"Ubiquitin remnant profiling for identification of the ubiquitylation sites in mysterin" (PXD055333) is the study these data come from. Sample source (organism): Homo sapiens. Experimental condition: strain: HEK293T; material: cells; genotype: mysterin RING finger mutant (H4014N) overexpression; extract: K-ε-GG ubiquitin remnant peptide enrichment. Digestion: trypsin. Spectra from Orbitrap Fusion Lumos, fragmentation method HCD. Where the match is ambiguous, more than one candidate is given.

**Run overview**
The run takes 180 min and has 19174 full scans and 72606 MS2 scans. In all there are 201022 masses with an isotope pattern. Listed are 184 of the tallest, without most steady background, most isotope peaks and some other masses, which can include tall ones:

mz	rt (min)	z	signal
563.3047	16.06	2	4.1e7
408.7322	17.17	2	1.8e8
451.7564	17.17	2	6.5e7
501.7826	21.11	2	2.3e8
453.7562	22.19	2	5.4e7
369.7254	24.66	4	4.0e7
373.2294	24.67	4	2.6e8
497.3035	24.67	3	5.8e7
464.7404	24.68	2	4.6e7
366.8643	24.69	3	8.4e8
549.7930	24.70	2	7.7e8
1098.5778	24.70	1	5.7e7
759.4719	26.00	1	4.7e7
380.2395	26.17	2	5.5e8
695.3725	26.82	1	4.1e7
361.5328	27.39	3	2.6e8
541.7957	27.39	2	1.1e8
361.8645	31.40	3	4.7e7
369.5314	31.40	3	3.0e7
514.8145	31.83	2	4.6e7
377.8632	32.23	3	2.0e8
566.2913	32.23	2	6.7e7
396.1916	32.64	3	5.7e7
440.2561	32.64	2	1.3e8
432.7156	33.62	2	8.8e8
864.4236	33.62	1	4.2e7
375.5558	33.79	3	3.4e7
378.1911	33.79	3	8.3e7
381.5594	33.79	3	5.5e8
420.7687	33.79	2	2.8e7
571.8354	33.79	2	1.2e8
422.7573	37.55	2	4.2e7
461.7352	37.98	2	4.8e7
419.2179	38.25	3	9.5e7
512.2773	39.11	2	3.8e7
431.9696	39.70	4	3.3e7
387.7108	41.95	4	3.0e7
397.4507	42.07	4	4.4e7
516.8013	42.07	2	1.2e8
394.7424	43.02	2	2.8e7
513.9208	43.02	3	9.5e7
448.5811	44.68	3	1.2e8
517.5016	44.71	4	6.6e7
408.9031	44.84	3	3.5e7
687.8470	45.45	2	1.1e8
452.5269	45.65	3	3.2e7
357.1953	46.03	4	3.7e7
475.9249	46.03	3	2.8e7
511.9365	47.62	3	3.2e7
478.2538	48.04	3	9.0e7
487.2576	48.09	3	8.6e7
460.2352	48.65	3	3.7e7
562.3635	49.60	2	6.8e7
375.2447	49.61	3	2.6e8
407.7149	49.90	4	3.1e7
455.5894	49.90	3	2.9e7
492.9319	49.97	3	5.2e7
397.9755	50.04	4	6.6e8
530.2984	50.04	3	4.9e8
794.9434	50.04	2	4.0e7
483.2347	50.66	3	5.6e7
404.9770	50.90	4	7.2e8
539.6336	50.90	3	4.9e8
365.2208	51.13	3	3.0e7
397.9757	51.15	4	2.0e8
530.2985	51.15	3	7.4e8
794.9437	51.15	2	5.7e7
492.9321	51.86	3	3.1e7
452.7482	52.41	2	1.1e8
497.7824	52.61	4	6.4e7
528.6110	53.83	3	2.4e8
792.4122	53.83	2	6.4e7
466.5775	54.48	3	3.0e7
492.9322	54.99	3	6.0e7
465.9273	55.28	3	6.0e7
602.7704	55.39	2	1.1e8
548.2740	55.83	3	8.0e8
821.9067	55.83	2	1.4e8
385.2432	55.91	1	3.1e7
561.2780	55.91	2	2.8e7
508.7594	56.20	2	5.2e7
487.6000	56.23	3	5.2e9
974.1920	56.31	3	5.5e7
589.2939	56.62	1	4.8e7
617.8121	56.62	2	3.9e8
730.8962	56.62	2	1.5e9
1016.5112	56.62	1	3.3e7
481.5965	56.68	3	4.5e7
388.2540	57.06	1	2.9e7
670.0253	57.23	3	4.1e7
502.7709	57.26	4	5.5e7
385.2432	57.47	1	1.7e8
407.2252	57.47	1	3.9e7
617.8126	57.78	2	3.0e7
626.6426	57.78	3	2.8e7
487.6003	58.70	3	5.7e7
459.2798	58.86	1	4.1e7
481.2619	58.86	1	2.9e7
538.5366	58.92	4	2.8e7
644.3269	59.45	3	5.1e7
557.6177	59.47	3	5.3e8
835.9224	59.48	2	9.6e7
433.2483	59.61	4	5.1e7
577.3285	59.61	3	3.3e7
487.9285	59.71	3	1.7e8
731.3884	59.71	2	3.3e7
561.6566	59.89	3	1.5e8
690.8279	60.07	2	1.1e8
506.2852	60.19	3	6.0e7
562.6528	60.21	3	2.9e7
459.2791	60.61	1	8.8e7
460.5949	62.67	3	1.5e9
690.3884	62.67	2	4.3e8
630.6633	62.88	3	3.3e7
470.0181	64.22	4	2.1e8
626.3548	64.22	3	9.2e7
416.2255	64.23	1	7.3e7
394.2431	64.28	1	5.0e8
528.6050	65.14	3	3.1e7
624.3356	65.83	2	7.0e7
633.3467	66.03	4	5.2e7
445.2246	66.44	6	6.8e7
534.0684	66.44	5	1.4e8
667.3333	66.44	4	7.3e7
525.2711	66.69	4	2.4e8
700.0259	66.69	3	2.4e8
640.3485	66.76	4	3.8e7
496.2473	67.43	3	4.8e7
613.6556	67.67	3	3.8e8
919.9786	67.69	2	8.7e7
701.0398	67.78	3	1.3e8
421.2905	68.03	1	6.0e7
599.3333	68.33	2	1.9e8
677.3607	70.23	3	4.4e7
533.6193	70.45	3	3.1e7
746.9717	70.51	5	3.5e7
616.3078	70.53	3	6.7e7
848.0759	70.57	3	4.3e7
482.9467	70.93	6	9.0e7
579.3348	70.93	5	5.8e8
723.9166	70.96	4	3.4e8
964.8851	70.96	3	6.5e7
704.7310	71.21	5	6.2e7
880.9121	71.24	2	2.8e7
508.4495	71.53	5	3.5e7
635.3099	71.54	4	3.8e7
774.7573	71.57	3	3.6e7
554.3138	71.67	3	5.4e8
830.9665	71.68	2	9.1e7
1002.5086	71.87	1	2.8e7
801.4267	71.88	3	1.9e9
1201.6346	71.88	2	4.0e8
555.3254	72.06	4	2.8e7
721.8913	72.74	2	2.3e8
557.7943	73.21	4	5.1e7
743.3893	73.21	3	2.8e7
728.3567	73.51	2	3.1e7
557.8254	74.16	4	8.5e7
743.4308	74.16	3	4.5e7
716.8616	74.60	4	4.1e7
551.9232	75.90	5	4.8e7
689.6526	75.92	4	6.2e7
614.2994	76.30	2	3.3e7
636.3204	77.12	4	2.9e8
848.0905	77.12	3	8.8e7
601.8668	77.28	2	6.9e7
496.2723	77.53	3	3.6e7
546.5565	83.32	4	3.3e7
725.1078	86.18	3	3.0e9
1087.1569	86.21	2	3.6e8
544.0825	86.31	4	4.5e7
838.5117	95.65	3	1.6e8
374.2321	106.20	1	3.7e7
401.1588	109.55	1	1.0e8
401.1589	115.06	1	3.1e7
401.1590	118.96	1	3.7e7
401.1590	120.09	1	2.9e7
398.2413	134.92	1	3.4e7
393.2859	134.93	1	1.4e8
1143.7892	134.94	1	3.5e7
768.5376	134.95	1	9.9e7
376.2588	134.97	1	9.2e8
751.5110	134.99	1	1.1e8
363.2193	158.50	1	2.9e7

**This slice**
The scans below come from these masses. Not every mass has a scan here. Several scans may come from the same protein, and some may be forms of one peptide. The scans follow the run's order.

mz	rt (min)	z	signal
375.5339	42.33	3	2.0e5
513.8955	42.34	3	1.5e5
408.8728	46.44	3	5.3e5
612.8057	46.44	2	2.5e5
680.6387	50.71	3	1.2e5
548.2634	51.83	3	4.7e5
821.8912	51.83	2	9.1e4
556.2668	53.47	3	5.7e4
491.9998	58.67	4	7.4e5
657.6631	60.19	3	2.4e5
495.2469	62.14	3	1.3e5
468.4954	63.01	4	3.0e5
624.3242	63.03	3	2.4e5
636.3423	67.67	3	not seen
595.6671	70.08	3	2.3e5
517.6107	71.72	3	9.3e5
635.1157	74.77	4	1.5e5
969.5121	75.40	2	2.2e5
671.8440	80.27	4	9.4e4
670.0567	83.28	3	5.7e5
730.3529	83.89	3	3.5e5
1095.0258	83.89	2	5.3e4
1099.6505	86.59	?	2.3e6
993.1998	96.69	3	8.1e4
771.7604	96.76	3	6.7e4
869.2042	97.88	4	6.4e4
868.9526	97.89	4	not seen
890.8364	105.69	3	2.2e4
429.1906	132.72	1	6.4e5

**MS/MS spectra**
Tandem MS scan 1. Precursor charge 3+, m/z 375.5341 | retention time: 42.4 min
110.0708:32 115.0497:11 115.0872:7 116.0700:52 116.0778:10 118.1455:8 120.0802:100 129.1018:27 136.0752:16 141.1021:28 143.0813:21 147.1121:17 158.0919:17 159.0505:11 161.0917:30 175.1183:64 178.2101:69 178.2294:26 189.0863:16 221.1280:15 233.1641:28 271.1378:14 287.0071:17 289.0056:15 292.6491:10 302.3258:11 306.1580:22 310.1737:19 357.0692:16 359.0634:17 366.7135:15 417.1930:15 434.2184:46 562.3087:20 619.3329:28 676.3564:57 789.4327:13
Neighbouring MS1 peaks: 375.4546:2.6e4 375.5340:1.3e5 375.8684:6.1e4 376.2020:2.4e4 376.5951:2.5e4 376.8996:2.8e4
Leading candidate: STFIK[GG]QMR 85% / STFLK[GG]QMR 15%
These differ only by I and L, which have the same mass.
From: Guanine nucleotide-binding protein subunit alpha-11 (GNA11, P29992) (or a close relative)
Peak labels, taking the likeliest candidate:
m/z 120.0802: imm F
m/z 175.1183: y1
m/z 676.3564: y4
m/z 434.2184: y3
m/z 161.0917: a2
m/z 306.1580: y2
m/z 158.0919: y1-17
m/z 189.0863: b2
m/z 417.1930: y3-17
m/z 789.4327: y5

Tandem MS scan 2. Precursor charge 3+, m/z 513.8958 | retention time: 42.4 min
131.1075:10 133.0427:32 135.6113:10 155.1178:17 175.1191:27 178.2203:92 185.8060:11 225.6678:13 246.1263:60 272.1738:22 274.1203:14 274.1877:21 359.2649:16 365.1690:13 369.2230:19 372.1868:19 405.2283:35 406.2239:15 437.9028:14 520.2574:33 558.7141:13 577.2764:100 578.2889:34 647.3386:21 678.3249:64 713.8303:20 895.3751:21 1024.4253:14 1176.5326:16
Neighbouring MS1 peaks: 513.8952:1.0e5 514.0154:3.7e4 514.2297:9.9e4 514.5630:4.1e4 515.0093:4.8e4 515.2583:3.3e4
Leading candidate: C[Carbamidomethyl]LK[GG]EGC[Carbamidomethyl]TGDMVR 99%
From: E3 ubiquitin-protein ligase DZIP3 (DZIP3, Q86Y13)
Peak labels:
m/z 577.2764: y5
m/z 678.3249: y6
m/z 246.1263: a2
m/z 405.2283: y3
m/z 520.2574: y4
m/z 133.0427: a1
m/z 175.1191: y1
m/z 895.3751: y8
m/z 274.1877: y2
m/z 372.1868: K[GG]E internal
m/z 1024.4253: y9
m/z 274.1203: b2

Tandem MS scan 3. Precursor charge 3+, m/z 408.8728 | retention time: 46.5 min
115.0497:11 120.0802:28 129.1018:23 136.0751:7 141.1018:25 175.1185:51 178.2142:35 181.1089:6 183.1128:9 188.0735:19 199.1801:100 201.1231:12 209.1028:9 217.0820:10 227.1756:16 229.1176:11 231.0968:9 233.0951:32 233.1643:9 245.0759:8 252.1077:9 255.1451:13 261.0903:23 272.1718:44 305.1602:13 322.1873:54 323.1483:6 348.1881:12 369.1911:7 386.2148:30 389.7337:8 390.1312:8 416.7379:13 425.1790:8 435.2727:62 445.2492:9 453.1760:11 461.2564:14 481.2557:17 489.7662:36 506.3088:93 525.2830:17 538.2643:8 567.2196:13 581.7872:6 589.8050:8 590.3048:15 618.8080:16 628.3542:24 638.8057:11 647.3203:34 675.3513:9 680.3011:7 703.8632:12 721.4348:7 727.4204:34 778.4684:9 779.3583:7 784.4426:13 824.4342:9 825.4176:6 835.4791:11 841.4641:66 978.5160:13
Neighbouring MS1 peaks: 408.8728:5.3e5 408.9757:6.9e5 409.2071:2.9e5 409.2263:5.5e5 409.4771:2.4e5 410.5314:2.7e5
Leading candidate: MEESK[GG]ALFR 99%
From: Guanine nucleotide-binding protein subunit alpha-11 (GNA11, P29992) (or a close relative)
Peak labels:
m/z 506.3088: y4
m/z 435.2727: y3
m/z 322.1873: y2
m/z 175.1185: y1
m/z 233.0951: a2
m/z 120.0802: imm F
m/z 261.0903: b2
m/z 305.1602: y2-17
m/z 835.4791: y6
m/z 390.1312: b3

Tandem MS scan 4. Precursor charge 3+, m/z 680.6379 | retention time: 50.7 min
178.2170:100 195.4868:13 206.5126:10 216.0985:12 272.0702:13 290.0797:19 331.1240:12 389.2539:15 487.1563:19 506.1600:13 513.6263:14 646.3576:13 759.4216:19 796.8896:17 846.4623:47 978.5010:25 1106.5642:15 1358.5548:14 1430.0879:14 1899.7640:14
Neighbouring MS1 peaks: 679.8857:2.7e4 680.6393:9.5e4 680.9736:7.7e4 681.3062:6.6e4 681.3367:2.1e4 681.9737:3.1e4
Leading candidate: EC[Carbamidomethyl]SAGLDSNEMSLQEK[GG]K 85%
From: HEAT repeat-containing protein 3 (HEATR3, Q7Z4Q2)
Peak labels:
m/z 846.4623: y6
m/z 487.1563: b5-18
m/z 290.0797: b2
m/z 796.8896: y13^2
m/z 389.2539: y2
m/z 1106.5642: y8
m/z 272.0702: b2-18
m/z 646.3576: y4
m/z 216.0985: SAG internal

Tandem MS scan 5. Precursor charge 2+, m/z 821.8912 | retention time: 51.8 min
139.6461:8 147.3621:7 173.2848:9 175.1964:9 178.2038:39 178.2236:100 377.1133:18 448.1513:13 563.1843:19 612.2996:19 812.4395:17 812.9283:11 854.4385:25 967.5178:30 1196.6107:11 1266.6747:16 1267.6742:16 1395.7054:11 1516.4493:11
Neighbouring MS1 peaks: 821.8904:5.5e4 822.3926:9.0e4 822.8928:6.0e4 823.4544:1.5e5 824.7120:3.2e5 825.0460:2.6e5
Leading candidate: SC[Carbamidomethyl]EADILK[GG]NTSYK 99%
From: E3 ubiquitin-protein ligase DZIP3 (DZIP3, Q86Y13)
Peak labels:
m/z 967.5178: y7
m/z 854.4385: y6
m/z 612.2996: y5
m/z 563.1843: b5
m/z 377.1133: b3
m/z 1267.6742: y10 isotope
m/z 1266.6747: y10
m/z 448.1513: b4
m/z 1395.7054: y11

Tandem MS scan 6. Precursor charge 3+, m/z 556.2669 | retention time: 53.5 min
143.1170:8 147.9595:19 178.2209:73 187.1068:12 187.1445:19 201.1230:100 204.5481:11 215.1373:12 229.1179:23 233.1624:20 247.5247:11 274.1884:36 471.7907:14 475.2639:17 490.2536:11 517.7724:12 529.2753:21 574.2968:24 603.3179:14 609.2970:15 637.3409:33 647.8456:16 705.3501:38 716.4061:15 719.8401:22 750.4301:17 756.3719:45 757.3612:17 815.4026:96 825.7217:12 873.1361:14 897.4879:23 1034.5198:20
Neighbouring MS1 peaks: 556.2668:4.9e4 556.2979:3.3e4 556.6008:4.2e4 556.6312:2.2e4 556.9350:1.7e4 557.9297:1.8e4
Leading candidate: DLFSM[Oxidation]K[GG]PDQSNVR 99%
From: Solute carrier family 12 member 7 (SLC12A7, Q9Y666)
Peak labels:
m/z 201.1230: a2
m/z 815.4026: y7
m/z 274.1884: y2
m/z 229.1179: b2
m/z 719.8401: y11^2
m/z 529.2753: y8^2
m/z 475.2639: y4
m/z 603.3179: y5

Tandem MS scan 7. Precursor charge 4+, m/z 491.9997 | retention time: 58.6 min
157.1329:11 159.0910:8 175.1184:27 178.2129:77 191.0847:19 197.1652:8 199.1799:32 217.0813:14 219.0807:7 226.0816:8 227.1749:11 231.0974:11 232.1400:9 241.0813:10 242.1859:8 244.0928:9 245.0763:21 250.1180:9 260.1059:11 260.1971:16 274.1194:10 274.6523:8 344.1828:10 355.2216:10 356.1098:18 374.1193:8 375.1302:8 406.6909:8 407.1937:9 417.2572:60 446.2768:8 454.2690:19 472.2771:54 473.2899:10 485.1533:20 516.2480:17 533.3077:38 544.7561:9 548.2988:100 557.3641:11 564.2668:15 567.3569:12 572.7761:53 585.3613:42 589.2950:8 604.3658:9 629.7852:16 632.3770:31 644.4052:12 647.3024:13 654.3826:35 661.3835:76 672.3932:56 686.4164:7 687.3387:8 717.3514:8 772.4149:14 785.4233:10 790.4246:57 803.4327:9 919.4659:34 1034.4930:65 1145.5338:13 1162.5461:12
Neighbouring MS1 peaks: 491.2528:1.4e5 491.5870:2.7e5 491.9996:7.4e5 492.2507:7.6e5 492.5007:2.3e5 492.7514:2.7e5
Leading candidate: KLTELSMQDEELMK[GG]R 99%
From: Mitochondrial import inner membrane translocase subunit Tim10 (TIMM10, P62072)
Peak labels:
m/z 548.2988: y3
m/z 661.3835: y4
m/z 1034.4930: y7
m/z 417.2572: y2
m/z 790.4246: y5
m/z 672.3932: b6
m/z 472.2771: b4
m/z 572.7761: y8-18^2
m/z 585.3613: b5
m/z 654.3826: b6-18
m/z 919.4659: y6
m/z 175.1184: y1
m/z 245.0763: DE internal
m/z 454.2690: b4-18
m/z 191.0847: SM-28 internal
m/z 356.1098: DEE-18 internal
m/z 217.0813: DE-28 internal
m/z 772.4149: y5-18
m/z 647.3024: y9^2
m/z 1145.5338: y8-17
m/z 1162.5461: y8
m/z 231.0974: TE internal
m/z 260.1059: MQ internal
m/z 557.3641: a5
m/z 785.4233: b7-18
m/z 344.1828: LTE internal
m/z 244.0928: QD internal
m/z 803.4327: b7
m/z 274.6523: y3^2
m/z 374.1193: DEE internal
m/z 242.1859: b2
m/z 219.0807: SM internal

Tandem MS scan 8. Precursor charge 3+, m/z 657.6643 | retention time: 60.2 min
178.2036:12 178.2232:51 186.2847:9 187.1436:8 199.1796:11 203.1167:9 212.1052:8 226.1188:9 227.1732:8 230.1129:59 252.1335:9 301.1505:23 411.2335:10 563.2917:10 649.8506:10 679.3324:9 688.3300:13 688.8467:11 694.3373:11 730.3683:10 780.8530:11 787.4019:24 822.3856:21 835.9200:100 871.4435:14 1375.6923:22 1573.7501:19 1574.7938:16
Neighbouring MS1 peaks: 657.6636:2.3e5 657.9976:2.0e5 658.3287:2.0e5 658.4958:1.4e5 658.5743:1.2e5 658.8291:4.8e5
Leading candidate: TQAPPTPDK[GG]VQMTWTR 90%
From: Solute carrier family 12 member 7 (SLC12A7, Q9Y666)
Peak labels:
m/z 835.9200: y13^2
m/z 230.1129: b2
m/z 787.4019: y12^2
m/z 301.1505: b3
m/z 1375.6923: y10
m/z 822.3856: y6
m/z 1573.7501: y12
m/z 871.4435: y14^2
m/z 688.3300: y10^2
m/z 694.3373: y5
m/z 563.2917: y4
m/z 679.3324: y10-18^2
m/z 212.1052: b2-18

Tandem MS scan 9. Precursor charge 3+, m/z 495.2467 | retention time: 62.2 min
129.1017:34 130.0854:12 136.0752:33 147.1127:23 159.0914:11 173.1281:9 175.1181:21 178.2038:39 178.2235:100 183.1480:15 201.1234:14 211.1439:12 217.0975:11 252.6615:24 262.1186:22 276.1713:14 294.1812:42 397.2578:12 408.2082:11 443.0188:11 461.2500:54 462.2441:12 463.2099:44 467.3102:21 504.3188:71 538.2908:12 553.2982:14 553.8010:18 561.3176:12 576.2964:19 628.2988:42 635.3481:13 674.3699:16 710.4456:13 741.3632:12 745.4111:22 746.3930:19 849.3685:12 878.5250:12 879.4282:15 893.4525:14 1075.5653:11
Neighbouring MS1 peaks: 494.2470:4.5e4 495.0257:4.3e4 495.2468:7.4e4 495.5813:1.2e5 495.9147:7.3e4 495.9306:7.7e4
Leading candidate: FNTK[GG]DEMPIFK 99%
From: E3 ubiquitin-protein ligase DZIP3 (DZIP3, Q86Y13)
Peak labels:
m/z 504.3188: y4
m/z 294.1812: y2
m/z 129.1017: y1-18
m/z 252.6615: y4^2
m/z 147.1127: y1
m/z 262.1186: b2
m/z 746.3930: y6-18
m/z 879.4282: y7
m/z 276.1713: y2-18
m/z 130.0854: y1-17
m/z 849.3685: b6
m/z 408.2082: y9^3

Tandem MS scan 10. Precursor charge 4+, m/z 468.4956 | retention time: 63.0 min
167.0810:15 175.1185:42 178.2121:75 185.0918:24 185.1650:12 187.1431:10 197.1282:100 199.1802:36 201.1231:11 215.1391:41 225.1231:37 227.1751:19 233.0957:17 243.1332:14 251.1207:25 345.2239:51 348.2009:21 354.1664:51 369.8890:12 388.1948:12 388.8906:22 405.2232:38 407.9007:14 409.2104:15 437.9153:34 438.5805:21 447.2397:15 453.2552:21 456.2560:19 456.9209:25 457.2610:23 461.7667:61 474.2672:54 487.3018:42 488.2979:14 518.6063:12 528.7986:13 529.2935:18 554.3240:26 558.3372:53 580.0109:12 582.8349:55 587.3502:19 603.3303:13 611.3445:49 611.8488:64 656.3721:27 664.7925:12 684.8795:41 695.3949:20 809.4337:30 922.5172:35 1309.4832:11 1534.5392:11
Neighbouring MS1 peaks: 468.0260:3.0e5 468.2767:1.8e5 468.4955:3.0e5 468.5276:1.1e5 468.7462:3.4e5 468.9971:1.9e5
Leading candidate: ELEMFGK[GG]LNHANVVR 99%
From: Inactive tyrosine-protein kinase 7 (PTK7, Q13308)
Peak labels:
m/z 611.8488: y10^2 isotope
m/z 461.7667: y8^2
m/z 582.8349: y9^2
m/z 558.3372: y5
m/z 354.1664: b3-18
m/z 611.3445: y10^2
m/z 175.1185: y1
m/z 487.3018: y4
m/z 215.1391: a2
m/z 684.8795: y11^2
m/z 405.2232: y7^2
m/z 225.1231: b2-18
m/z 922.5172: y8
m/z 809.4337: y7
m/z 456.9209: y11^3
m/z 388.8906: y9^3
m/z 348.2009: y6^2
m/z 453.2552: y8-17^2
m/z 695.3949: y6
m/z 407.9007: y10^3
m/z 243.1332: b2

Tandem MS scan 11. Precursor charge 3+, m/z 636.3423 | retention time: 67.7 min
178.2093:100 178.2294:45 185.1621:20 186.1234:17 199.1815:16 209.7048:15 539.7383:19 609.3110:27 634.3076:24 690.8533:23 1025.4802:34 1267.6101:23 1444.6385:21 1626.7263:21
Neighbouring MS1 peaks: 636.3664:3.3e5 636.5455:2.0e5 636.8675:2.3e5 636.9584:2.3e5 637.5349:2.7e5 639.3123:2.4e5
Leading candidate: ISNIVIK[GG]DDVASEVYK 60%
From: GPI-anchor transamidase component PIGS (PIGS, Q96S52), if the peptide is right
Peak labels:
m/z 1025.4802: y9
m/z 634.3076: y10^2
m/z 1267.6101: y10
m/z 690.8533: y11^2

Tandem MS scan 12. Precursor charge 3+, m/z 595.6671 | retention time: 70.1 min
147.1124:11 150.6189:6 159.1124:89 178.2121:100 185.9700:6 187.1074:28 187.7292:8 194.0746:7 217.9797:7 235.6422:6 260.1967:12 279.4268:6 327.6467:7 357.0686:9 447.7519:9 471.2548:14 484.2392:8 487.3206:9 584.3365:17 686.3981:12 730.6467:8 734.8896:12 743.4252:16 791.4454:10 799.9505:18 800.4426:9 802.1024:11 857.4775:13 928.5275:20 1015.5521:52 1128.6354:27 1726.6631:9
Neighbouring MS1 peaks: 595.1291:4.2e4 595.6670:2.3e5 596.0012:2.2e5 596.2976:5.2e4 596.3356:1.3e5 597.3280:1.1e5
Leading candidate: SVLDK[GG]LSANQQNILK 99%
From: Transmembrane protein 33 (TMEM33, P57088)
Peak labels:
m/z 159.1124: a2
m/z 1015.5521: y9
m/z 187.1074: b2
m/z 1128.6354: y10
m/z 799.9505: y13^2
m/z 584.3365: LDK[GG]L internal
m/z 471.2548: LDK[GG] internal
m/z 857.4775: b7
m/z 260.1967: y2
m/z 734.8896: y12-17^2
m/z 147.1124: y1
m/z 487.3206: y4

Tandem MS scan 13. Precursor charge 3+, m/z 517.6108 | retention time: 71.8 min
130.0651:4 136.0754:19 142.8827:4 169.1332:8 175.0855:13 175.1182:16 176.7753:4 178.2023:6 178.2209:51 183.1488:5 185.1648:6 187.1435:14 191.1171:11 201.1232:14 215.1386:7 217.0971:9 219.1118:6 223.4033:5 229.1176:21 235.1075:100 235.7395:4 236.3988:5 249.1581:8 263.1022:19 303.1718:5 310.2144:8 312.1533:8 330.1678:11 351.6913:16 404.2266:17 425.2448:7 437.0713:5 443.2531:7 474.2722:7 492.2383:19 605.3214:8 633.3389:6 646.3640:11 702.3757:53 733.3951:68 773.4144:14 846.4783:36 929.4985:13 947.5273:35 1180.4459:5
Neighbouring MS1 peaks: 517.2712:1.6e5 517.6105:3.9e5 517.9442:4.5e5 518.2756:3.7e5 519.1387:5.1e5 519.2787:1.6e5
Leading candidate: DFIDLTLSK[GG]TQR 99%
From: GTP-binding protein 4 (GTPBP4, Q9BZE4)
Peak labels:
m/z 235.1075: a2
m/z 733.3951: y5
m/z 846.4783: y6
m/z 947.5273: y7
m/z 229.1176: ID internal
m/z 263.1022: b2
m/z 404.2266: y3
m/z 175.1182: y1
m/z 187.1435: LT-28 internal
m/z 201.1232: LS internal
m/z 646.3640: y4
m/z 330.1678: DLT internal
m/z 312.1533: DLT-18 internal
m/z 474.2722: y7^2
m/z 215.1386: LT internal
m/z 443.2531: IDLT internal

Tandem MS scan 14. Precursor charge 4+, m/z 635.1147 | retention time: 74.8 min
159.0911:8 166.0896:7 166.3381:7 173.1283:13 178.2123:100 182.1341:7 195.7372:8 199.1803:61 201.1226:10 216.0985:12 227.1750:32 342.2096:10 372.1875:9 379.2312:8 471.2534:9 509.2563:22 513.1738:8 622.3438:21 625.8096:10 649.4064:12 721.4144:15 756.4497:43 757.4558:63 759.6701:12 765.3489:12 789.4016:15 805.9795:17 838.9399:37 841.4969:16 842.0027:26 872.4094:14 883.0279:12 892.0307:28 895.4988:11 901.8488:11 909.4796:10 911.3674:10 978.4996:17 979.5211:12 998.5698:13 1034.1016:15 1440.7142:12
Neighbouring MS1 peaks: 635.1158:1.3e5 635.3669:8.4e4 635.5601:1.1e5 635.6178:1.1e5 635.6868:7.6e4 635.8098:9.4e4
Leading candidate: GGVSAVAGGVTAVGSAVVNKVPLTGK[GG]K 80% / GGVSAVAGGVTAVGSAVVNKVPLTGKK[GG] 10%
The peaks do not settle the modification site.
From: Transmembrane protein 263 (TMEM263, Q8WUH6)
Peak labels, taking the likeliest candidate:
m/z 757.4558: y6
m/z 756.4497: y14^2
m/z 892.0307: y17^2
m/z 842.0027: y16^2 isotope
m/z 805.9795: y15^2
m/z 841.4969: y16^2
m/z 1034.1016: y21^2
m/z 998.5698: y20^2
m/z 216.0985: GSA internal
m/z 883.0279: y17-18^2
m/z 909.4796: b12-18
m/z 471.2534: b6
m/z 372.1875: b5
m/z 379.2312: y6^2

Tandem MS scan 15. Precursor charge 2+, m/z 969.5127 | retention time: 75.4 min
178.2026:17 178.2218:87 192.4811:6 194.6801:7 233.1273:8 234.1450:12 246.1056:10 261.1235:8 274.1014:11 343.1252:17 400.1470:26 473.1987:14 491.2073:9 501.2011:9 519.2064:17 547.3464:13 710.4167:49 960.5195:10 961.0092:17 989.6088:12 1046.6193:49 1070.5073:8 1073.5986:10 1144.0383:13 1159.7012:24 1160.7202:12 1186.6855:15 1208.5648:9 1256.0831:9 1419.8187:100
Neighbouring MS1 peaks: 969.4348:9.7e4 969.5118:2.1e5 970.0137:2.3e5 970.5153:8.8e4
Leading candidate: [Acetyl]-SGSSGTPYLGSK[GG]ISLISK 90%
From: Protein LSM14 homolog B (LSM14B, Q9BX40)
Peak labels:
m/z 1419.8187: y12
m/z 1046.6193: y9
m/z 710.4167: y12^2
m/z 400.1470: b5-18
m/z 1159.7012: y10
m/z 961.0092: prec-17^2
m/z 343.1252: b4-18
m/z 519.2064: b6
m/z 547.3464: y5
m/z 234.1450: y2
m/z 989.6088: y8
m/z 274.1014: b3
m/z 960.5195: prec-18^2
m/z 246.1056: a3
m/z 501.2011: b6-18
m/z 491.2073: a6
m/z 261.1235: PY internal
m/z 233.1273: PY-28 internal

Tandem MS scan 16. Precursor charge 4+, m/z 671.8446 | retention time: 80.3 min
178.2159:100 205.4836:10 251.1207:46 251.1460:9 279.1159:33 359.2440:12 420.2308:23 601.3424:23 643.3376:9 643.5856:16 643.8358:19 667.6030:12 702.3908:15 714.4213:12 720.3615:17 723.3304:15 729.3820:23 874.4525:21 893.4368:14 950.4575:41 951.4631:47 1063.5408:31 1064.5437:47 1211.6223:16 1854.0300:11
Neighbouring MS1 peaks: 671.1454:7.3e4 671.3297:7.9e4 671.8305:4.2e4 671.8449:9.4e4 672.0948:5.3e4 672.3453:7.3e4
Leading candidate: RDFGLLHLEQTEK[GG]EC[Carbamidomethyl]LNQLAR 90%
From: E3 ubiquitin-protein ligase DZIP3 (DZIP3, Q86Y13)
Peak labels:
m/z 1064.5437: b9-17
m/z 601.3424: y5
m/z 420.2308: b7^2
m/z 874.4525: y7
m/z 720.3615: b12^2
m/z 702.3908: b6
m/z 359.2440: y3
m/z 714.4213: y6

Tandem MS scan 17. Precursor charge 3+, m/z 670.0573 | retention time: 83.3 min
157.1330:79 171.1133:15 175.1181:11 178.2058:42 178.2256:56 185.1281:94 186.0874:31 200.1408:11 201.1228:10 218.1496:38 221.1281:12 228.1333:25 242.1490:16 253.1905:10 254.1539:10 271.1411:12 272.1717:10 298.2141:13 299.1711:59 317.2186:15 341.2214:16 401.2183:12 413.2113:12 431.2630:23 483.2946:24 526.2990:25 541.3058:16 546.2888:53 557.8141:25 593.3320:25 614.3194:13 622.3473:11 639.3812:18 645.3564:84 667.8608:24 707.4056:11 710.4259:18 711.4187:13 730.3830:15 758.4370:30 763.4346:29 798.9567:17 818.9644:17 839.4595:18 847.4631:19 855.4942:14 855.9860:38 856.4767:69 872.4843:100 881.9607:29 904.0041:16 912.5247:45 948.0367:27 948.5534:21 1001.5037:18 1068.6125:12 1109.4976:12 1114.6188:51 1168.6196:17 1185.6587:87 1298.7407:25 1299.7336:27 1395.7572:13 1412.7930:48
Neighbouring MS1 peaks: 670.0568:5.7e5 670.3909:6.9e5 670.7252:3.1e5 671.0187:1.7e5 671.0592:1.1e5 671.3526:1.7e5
Leading candidate: LALGQINIAK[GG]NLVDNVAK 99%
From: GTP-binding protein 4 (GTPBP4, Q9BZE4)
Peak labels:
m/z 872.4843: y8
m/z 185.1281: b2
m/z 1185.6587: y10
m/z 645.3564: y6
m/z 157.1330: a2
m/z 299.1711: LGQ internal
m/z 546.2888: y5
m/z 1114.6188: y9
m/z 1412.7930: y12
m/z 912.5247: y16^2
m/z 855.9860: y15^2
m/z 218.1496: y2
m/z 186.0874: GQ internal
m/z 758.4370: y7
m/z 763.4346: y13^2
m/z 948.0367: y17^2
m/z 1299.7336: y11 isotope
m/z 593.3320: y10^2
m/z 557.8141: y9^2
m/z 1298.7407: y11
m/z 228.1333: IN internal
m/z 483.2946: b5
m/z 431.2630: y4
m/z 847.4631: y15-17^2
m/z 710.4259: b7
m/z 1168.6196: y10-17
m/z 818.9644: y14-17^2
m/z 242.1490: QI internal
m/z 904.0041: y16-17^2
m/z 541.3058: NIAK[GG] internal
m/z 341.2214: INI internal
m/z 317.2186: y3
m/z 171.1133: LG internal
m/z 298.2141: b3
m/z 1395.7572: y12-17
m/z 413.2113: GQIN internal
m/z 200.1408: y2-18
m/z 201.1228: y2-17

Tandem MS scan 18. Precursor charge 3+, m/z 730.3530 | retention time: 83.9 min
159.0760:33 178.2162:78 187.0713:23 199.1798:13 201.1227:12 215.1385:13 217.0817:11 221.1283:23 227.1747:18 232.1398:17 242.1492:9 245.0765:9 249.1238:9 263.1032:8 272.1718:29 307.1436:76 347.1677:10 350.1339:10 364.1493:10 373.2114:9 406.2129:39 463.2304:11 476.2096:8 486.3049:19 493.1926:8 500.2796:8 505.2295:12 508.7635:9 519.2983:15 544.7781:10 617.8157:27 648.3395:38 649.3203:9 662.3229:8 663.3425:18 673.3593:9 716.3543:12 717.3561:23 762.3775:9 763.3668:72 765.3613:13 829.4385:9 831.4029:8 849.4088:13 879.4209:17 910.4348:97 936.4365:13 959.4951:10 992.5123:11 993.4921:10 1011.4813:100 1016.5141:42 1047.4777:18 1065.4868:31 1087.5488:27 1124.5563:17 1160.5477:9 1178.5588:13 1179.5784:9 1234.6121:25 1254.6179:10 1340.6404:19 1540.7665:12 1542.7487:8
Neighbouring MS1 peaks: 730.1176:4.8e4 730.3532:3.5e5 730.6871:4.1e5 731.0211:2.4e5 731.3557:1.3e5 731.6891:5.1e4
Leading candidate: DAYGK[GG]SLSELTFDEIVC[Carbamidomethyl]K 99%
From: E3 ubiquitin-protein ligase DZIP3 (DZIP3, Q86Y13)
Peak labels:
m/z 1011.4813: y8
m/z 910.4348: y7
m/z 307.1436: y2
m/z 763.3668: y6
m/z 406.2129: y3
m/z 648.3395: y5
m/z 159.0760: a2
m/z 1065.4868: b9
m/z 221.1283: TF-28 internal
m/z 187.0713: b2
m/z 1340.6404: y11
m/z 1047.4777: b9-18
m/z 1124.5563: y9
m/z 519.2983: y4
m/z 849.4088: b7
m/z 215.1385: LT internal
m/z 936.4365: b8
m/z 1178.5588: b10
m/z 505.2295: FDEI internal
m/z 201.1227: SL internal
m/z 1540.7665: y13
m/z 463.2304: YGK[GG] internal
m/z 217.0817: SE internal
m/z 350.1339: b3
m/z 364.1493: TFD internal
m/z 1160.5477: b10-18
m/z 249.1238: TF internal
m/z 245.0765: DE internal
m/z 762.3775: y13-17^2
m/z 493.1926: TFDE internal
m/z 500.2796: GK[GG]SL internal
m/z 831.4029: b7-18
m/z 263.1032: FD internal

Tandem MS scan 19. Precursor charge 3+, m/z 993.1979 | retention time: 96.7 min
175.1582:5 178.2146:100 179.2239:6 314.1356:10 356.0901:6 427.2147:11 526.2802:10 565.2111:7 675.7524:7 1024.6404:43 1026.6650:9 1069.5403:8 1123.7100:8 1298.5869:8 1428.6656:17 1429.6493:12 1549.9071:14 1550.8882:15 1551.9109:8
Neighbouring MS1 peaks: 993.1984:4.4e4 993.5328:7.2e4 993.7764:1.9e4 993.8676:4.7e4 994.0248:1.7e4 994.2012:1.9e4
Leading candidate: SSGQLNK[GG]QENDIPTDLVPVNLLLEVK 60%
From: E3 ubiquitin-protein ligase DZIP3 (DZIP3, Q86Y13), if the peptide is right
Peak labels:
m/z 1024.6404: y9
m/z 1428.6656: b12
m/z 1549.9071: y14
m/z 314.1356: PTD internal
m/z 1123.7100: y10

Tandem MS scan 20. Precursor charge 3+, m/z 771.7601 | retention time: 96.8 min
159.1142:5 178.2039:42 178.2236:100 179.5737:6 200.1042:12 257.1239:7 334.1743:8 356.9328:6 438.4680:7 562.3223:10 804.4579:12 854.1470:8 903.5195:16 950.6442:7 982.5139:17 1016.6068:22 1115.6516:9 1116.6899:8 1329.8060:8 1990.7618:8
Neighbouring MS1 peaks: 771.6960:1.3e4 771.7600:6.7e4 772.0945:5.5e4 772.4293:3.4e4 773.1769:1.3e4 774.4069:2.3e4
Leading candidate: AQGLEEGVAETLVLVK[GG]SLQSK 90%
From: Inactive tyrosine-protein kinase 7 (PTK7, Q13308)
Peak labels:
m/z 1016.6068: y8
m/z 903.5195: y7
m/z 200.1042: b2
m/z 804.4579: y6
m/z 562.3223: y5
m/z 1329.8060: y11
m/z 257.1239: b3

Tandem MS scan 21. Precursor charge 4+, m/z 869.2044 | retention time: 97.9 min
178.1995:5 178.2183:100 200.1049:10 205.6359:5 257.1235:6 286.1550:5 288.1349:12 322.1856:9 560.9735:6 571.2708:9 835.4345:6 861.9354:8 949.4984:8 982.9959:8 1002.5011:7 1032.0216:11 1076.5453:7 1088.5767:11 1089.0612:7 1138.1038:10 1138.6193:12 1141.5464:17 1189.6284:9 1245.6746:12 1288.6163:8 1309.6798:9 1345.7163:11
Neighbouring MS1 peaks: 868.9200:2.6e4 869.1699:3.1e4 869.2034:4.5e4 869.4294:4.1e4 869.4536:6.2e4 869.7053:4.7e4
Leading candidate: AQGLEEGVAETLVLVK[GG]SLQSKDEQQQLDFR picked at isotope +1 30% / AQGLEEGVAETLVLVKSLQSK[GG]DEQQQLDFR picked at isotope +1 25%
The peaks do not settle the modification site.
From: Inactive tyrosine-protein kinase 7 (PTK7, Q13308), if the peptide is right
Peak labels, taking the likeliest candidate:
m/z 1032.0216: y16^2
m/z 1088.5767: y17^2
m/z 200.1049: b2
m/z 1138.1038: y18^2
m/z 1309.6798: y21^2
m/z 322.1856: y2
m/z 1288.6163: y10-18
m/z 257.1235: b3

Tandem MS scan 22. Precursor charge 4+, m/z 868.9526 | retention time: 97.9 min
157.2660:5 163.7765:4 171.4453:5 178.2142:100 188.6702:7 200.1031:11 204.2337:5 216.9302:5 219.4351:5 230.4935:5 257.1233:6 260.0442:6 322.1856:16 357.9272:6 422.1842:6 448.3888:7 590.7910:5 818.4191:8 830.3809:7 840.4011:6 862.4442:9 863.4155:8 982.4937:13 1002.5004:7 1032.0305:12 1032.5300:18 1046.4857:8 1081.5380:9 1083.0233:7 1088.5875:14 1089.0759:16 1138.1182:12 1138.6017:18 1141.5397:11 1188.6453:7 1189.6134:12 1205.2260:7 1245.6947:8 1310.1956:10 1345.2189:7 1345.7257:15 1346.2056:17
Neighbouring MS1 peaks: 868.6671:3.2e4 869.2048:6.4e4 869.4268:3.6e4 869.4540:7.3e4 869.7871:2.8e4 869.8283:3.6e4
Leading candidate: AQGLEEGVAETLVLVK[GG]SLQSKDEQQQLDFR 55% / AQGLEEGVAETLVLVKSLQSK[GG]DEQQQLDFR 30%
The peaks do not settle the modification site.
From: Inactive tyrosine-protein kinase 7 (PTK7, Q13308)
Peak labels, taking the likeliest candidate:
m/z 1032.5300: y16^2 isotope
m/z 322.1856: y2
m/z 1345.7257: y22^2 isotope
m/z 1088.5875: y17^2
m/z 982.4937: y15^2
m/z 1138.1182: y18^2
m/z 1032.0305: y16^2
m/z 200.1031: b2
m/z 1046.4857: y8-17
m/z 1345.2189: y22^2
m/z 257.1233: b3

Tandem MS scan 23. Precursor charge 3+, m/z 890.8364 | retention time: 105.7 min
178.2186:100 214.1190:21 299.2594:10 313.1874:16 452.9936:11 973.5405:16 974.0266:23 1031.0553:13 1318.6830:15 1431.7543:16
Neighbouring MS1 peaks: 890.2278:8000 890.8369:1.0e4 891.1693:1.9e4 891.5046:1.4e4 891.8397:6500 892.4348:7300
Leading candidate: VNVVSILGITGSVLAK[GG]EDGTLETLK 55%
From: HEAT repeat-containing protein 3 (HEATR3, Q7Z4Q2), if the peptide is right
Peak labels:
m/z 214.1190: b2
m/z 313.1874: b3
m/z 1431.7543: y12
m/z 973.5405: y18^2
m/z 1318.6830: y11

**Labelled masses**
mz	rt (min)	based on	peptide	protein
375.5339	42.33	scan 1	STFIK[GG]QMR	GNA11 (or a close relative)
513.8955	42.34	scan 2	C[Carbamidomethyl]LK[GG]EGC[Carbamidomethyl]TGDMVR	DZIP3
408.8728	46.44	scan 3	MEESK[GG]ALFR	GNA11 (or a close relative)
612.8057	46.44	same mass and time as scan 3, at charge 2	MEESK[GG]ALFR	GNA11 (or a close relative)
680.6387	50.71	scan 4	EC[Carbamidomethyl]SAGLDSNEMSLQEK[GG]K	HEATR3
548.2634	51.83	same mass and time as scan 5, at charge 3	SC[Carbamidomethyl]EADILK[GG]NTSYK	DZIP3
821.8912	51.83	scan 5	SC[Carbamidomethyl]EADILK[GG]NTSYK	DZIP3
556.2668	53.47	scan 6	DLFSM[Oxidation]K[GG]PDQSNVR	SLC12A7
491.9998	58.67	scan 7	KLTELSMQDEELMK[GG]R	TIMM10
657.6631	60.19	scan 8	TQAPPTPDK[GG]VQMTWTR	SLC12A7
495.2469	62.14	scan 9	FNTK[GG]DEMPIFK	DZIP3
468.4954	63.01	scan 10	ELEMFGK[GG]LNHANVVR	PTK7
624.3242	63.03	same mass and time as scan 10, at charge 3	ELEMFGK[GG]LNHANVVR	PTK7
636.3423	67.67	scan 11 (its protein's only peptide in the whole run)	ISNIVIK[GG]DDVASEVYK (uncertain)	PIGS, if the peptide is right (rests on one peptide)
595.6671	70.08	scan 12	SVLDK[GG]LSANQQNILK	TMEM33
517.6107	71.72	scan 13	DFIDLTLSK[GG]TQR	GTPBP4
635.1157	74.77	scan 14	GGVSAVAGGVTAVGSAVVNKVPLTGK[GG]K (site uncertain)	TMEM263
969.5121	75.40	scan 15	[Acetyl]-SGSSGTPYLGSK[GG]ISLISK	LSM14B
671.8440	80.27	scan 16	RDFGLLHLEQTEK[GG]EC[Carbamidomethyl]LNQLAR	DZIP3
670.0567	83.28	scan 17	LALGQINIAK[GG]NLVDNVAK	GTPBP4
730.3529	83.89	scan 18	DAYGK[GG]SLSELTFDEIVC[Carbamidomethyl]K	DZIP3
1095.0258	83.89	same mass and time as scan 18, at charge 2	DAYGK[GG]SLSELTFDEIVC[Carbamidomethyl]K	DZIP3
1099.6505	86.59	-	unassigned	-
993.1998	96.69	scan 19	SSGQLNK[GG]QENDIPTDLVPVNLLLEVK (uncertain)	DZIP3, if the peptide is right
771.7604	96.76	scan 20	AQGLEEGVAETLVLVK[GG]SLQSK	PTK7
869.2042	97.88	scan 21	AQGLEEGVAETLVLVK[GG]SLQSKDEQQQLDFR picked at isotope +1 (only a guess)	PTK7, if the peptide is right
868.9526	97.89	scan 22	AQGLEEGVAETLVLVK[GG]SLQSKDEQQQLDFR (site uncertain)	PTK7
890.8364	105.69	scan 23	VNVVSILGITGSVLAK[GG]EDGTLETLK (uncertain)	HEATR3, if the peptide is right
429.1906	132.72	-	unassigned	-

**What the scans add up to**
- Scans 1 and 3: 2 peptides of Guanine nucleotide-binding protein subunit alpha-11 (GNA11, P29992). These scans cover residues 53-60 and 248-256 of its 359 residues. Each could also come from a close relative.
- Scans 2, 5, 9, 16 and 18: 5 peptides of E3 ubiquitin-protein ligase DZIP3 (DZIP3, Q86Y13). These scans cover residues 260-272, 313-324, 377-387, 871-891 and 1062-1079 of its 1208 residues. Scan 19 may belong here too.
- Scans 6 and 8: 2 peptides of Solute carrier family 12 member 7 (SLC12A7, Q9Y666). These scans cover residues 968-983 and 1003-1015 of its 1083 residues.
- Scans 10, 20 and 22: 3 peptides of Inactive tyrosine-protein kinase 7 (PTK7, Q13308). These scans cover residues 815-844 and 846-860 of its 1070 residues. Scan 21 may belong here too.
- Scans 13 and 17: 2 peptides of GTP-binding protein 4 (GTPBP4, Q9BZE4). These scans cover residues 17-28 and 94-111 of its 634 residues.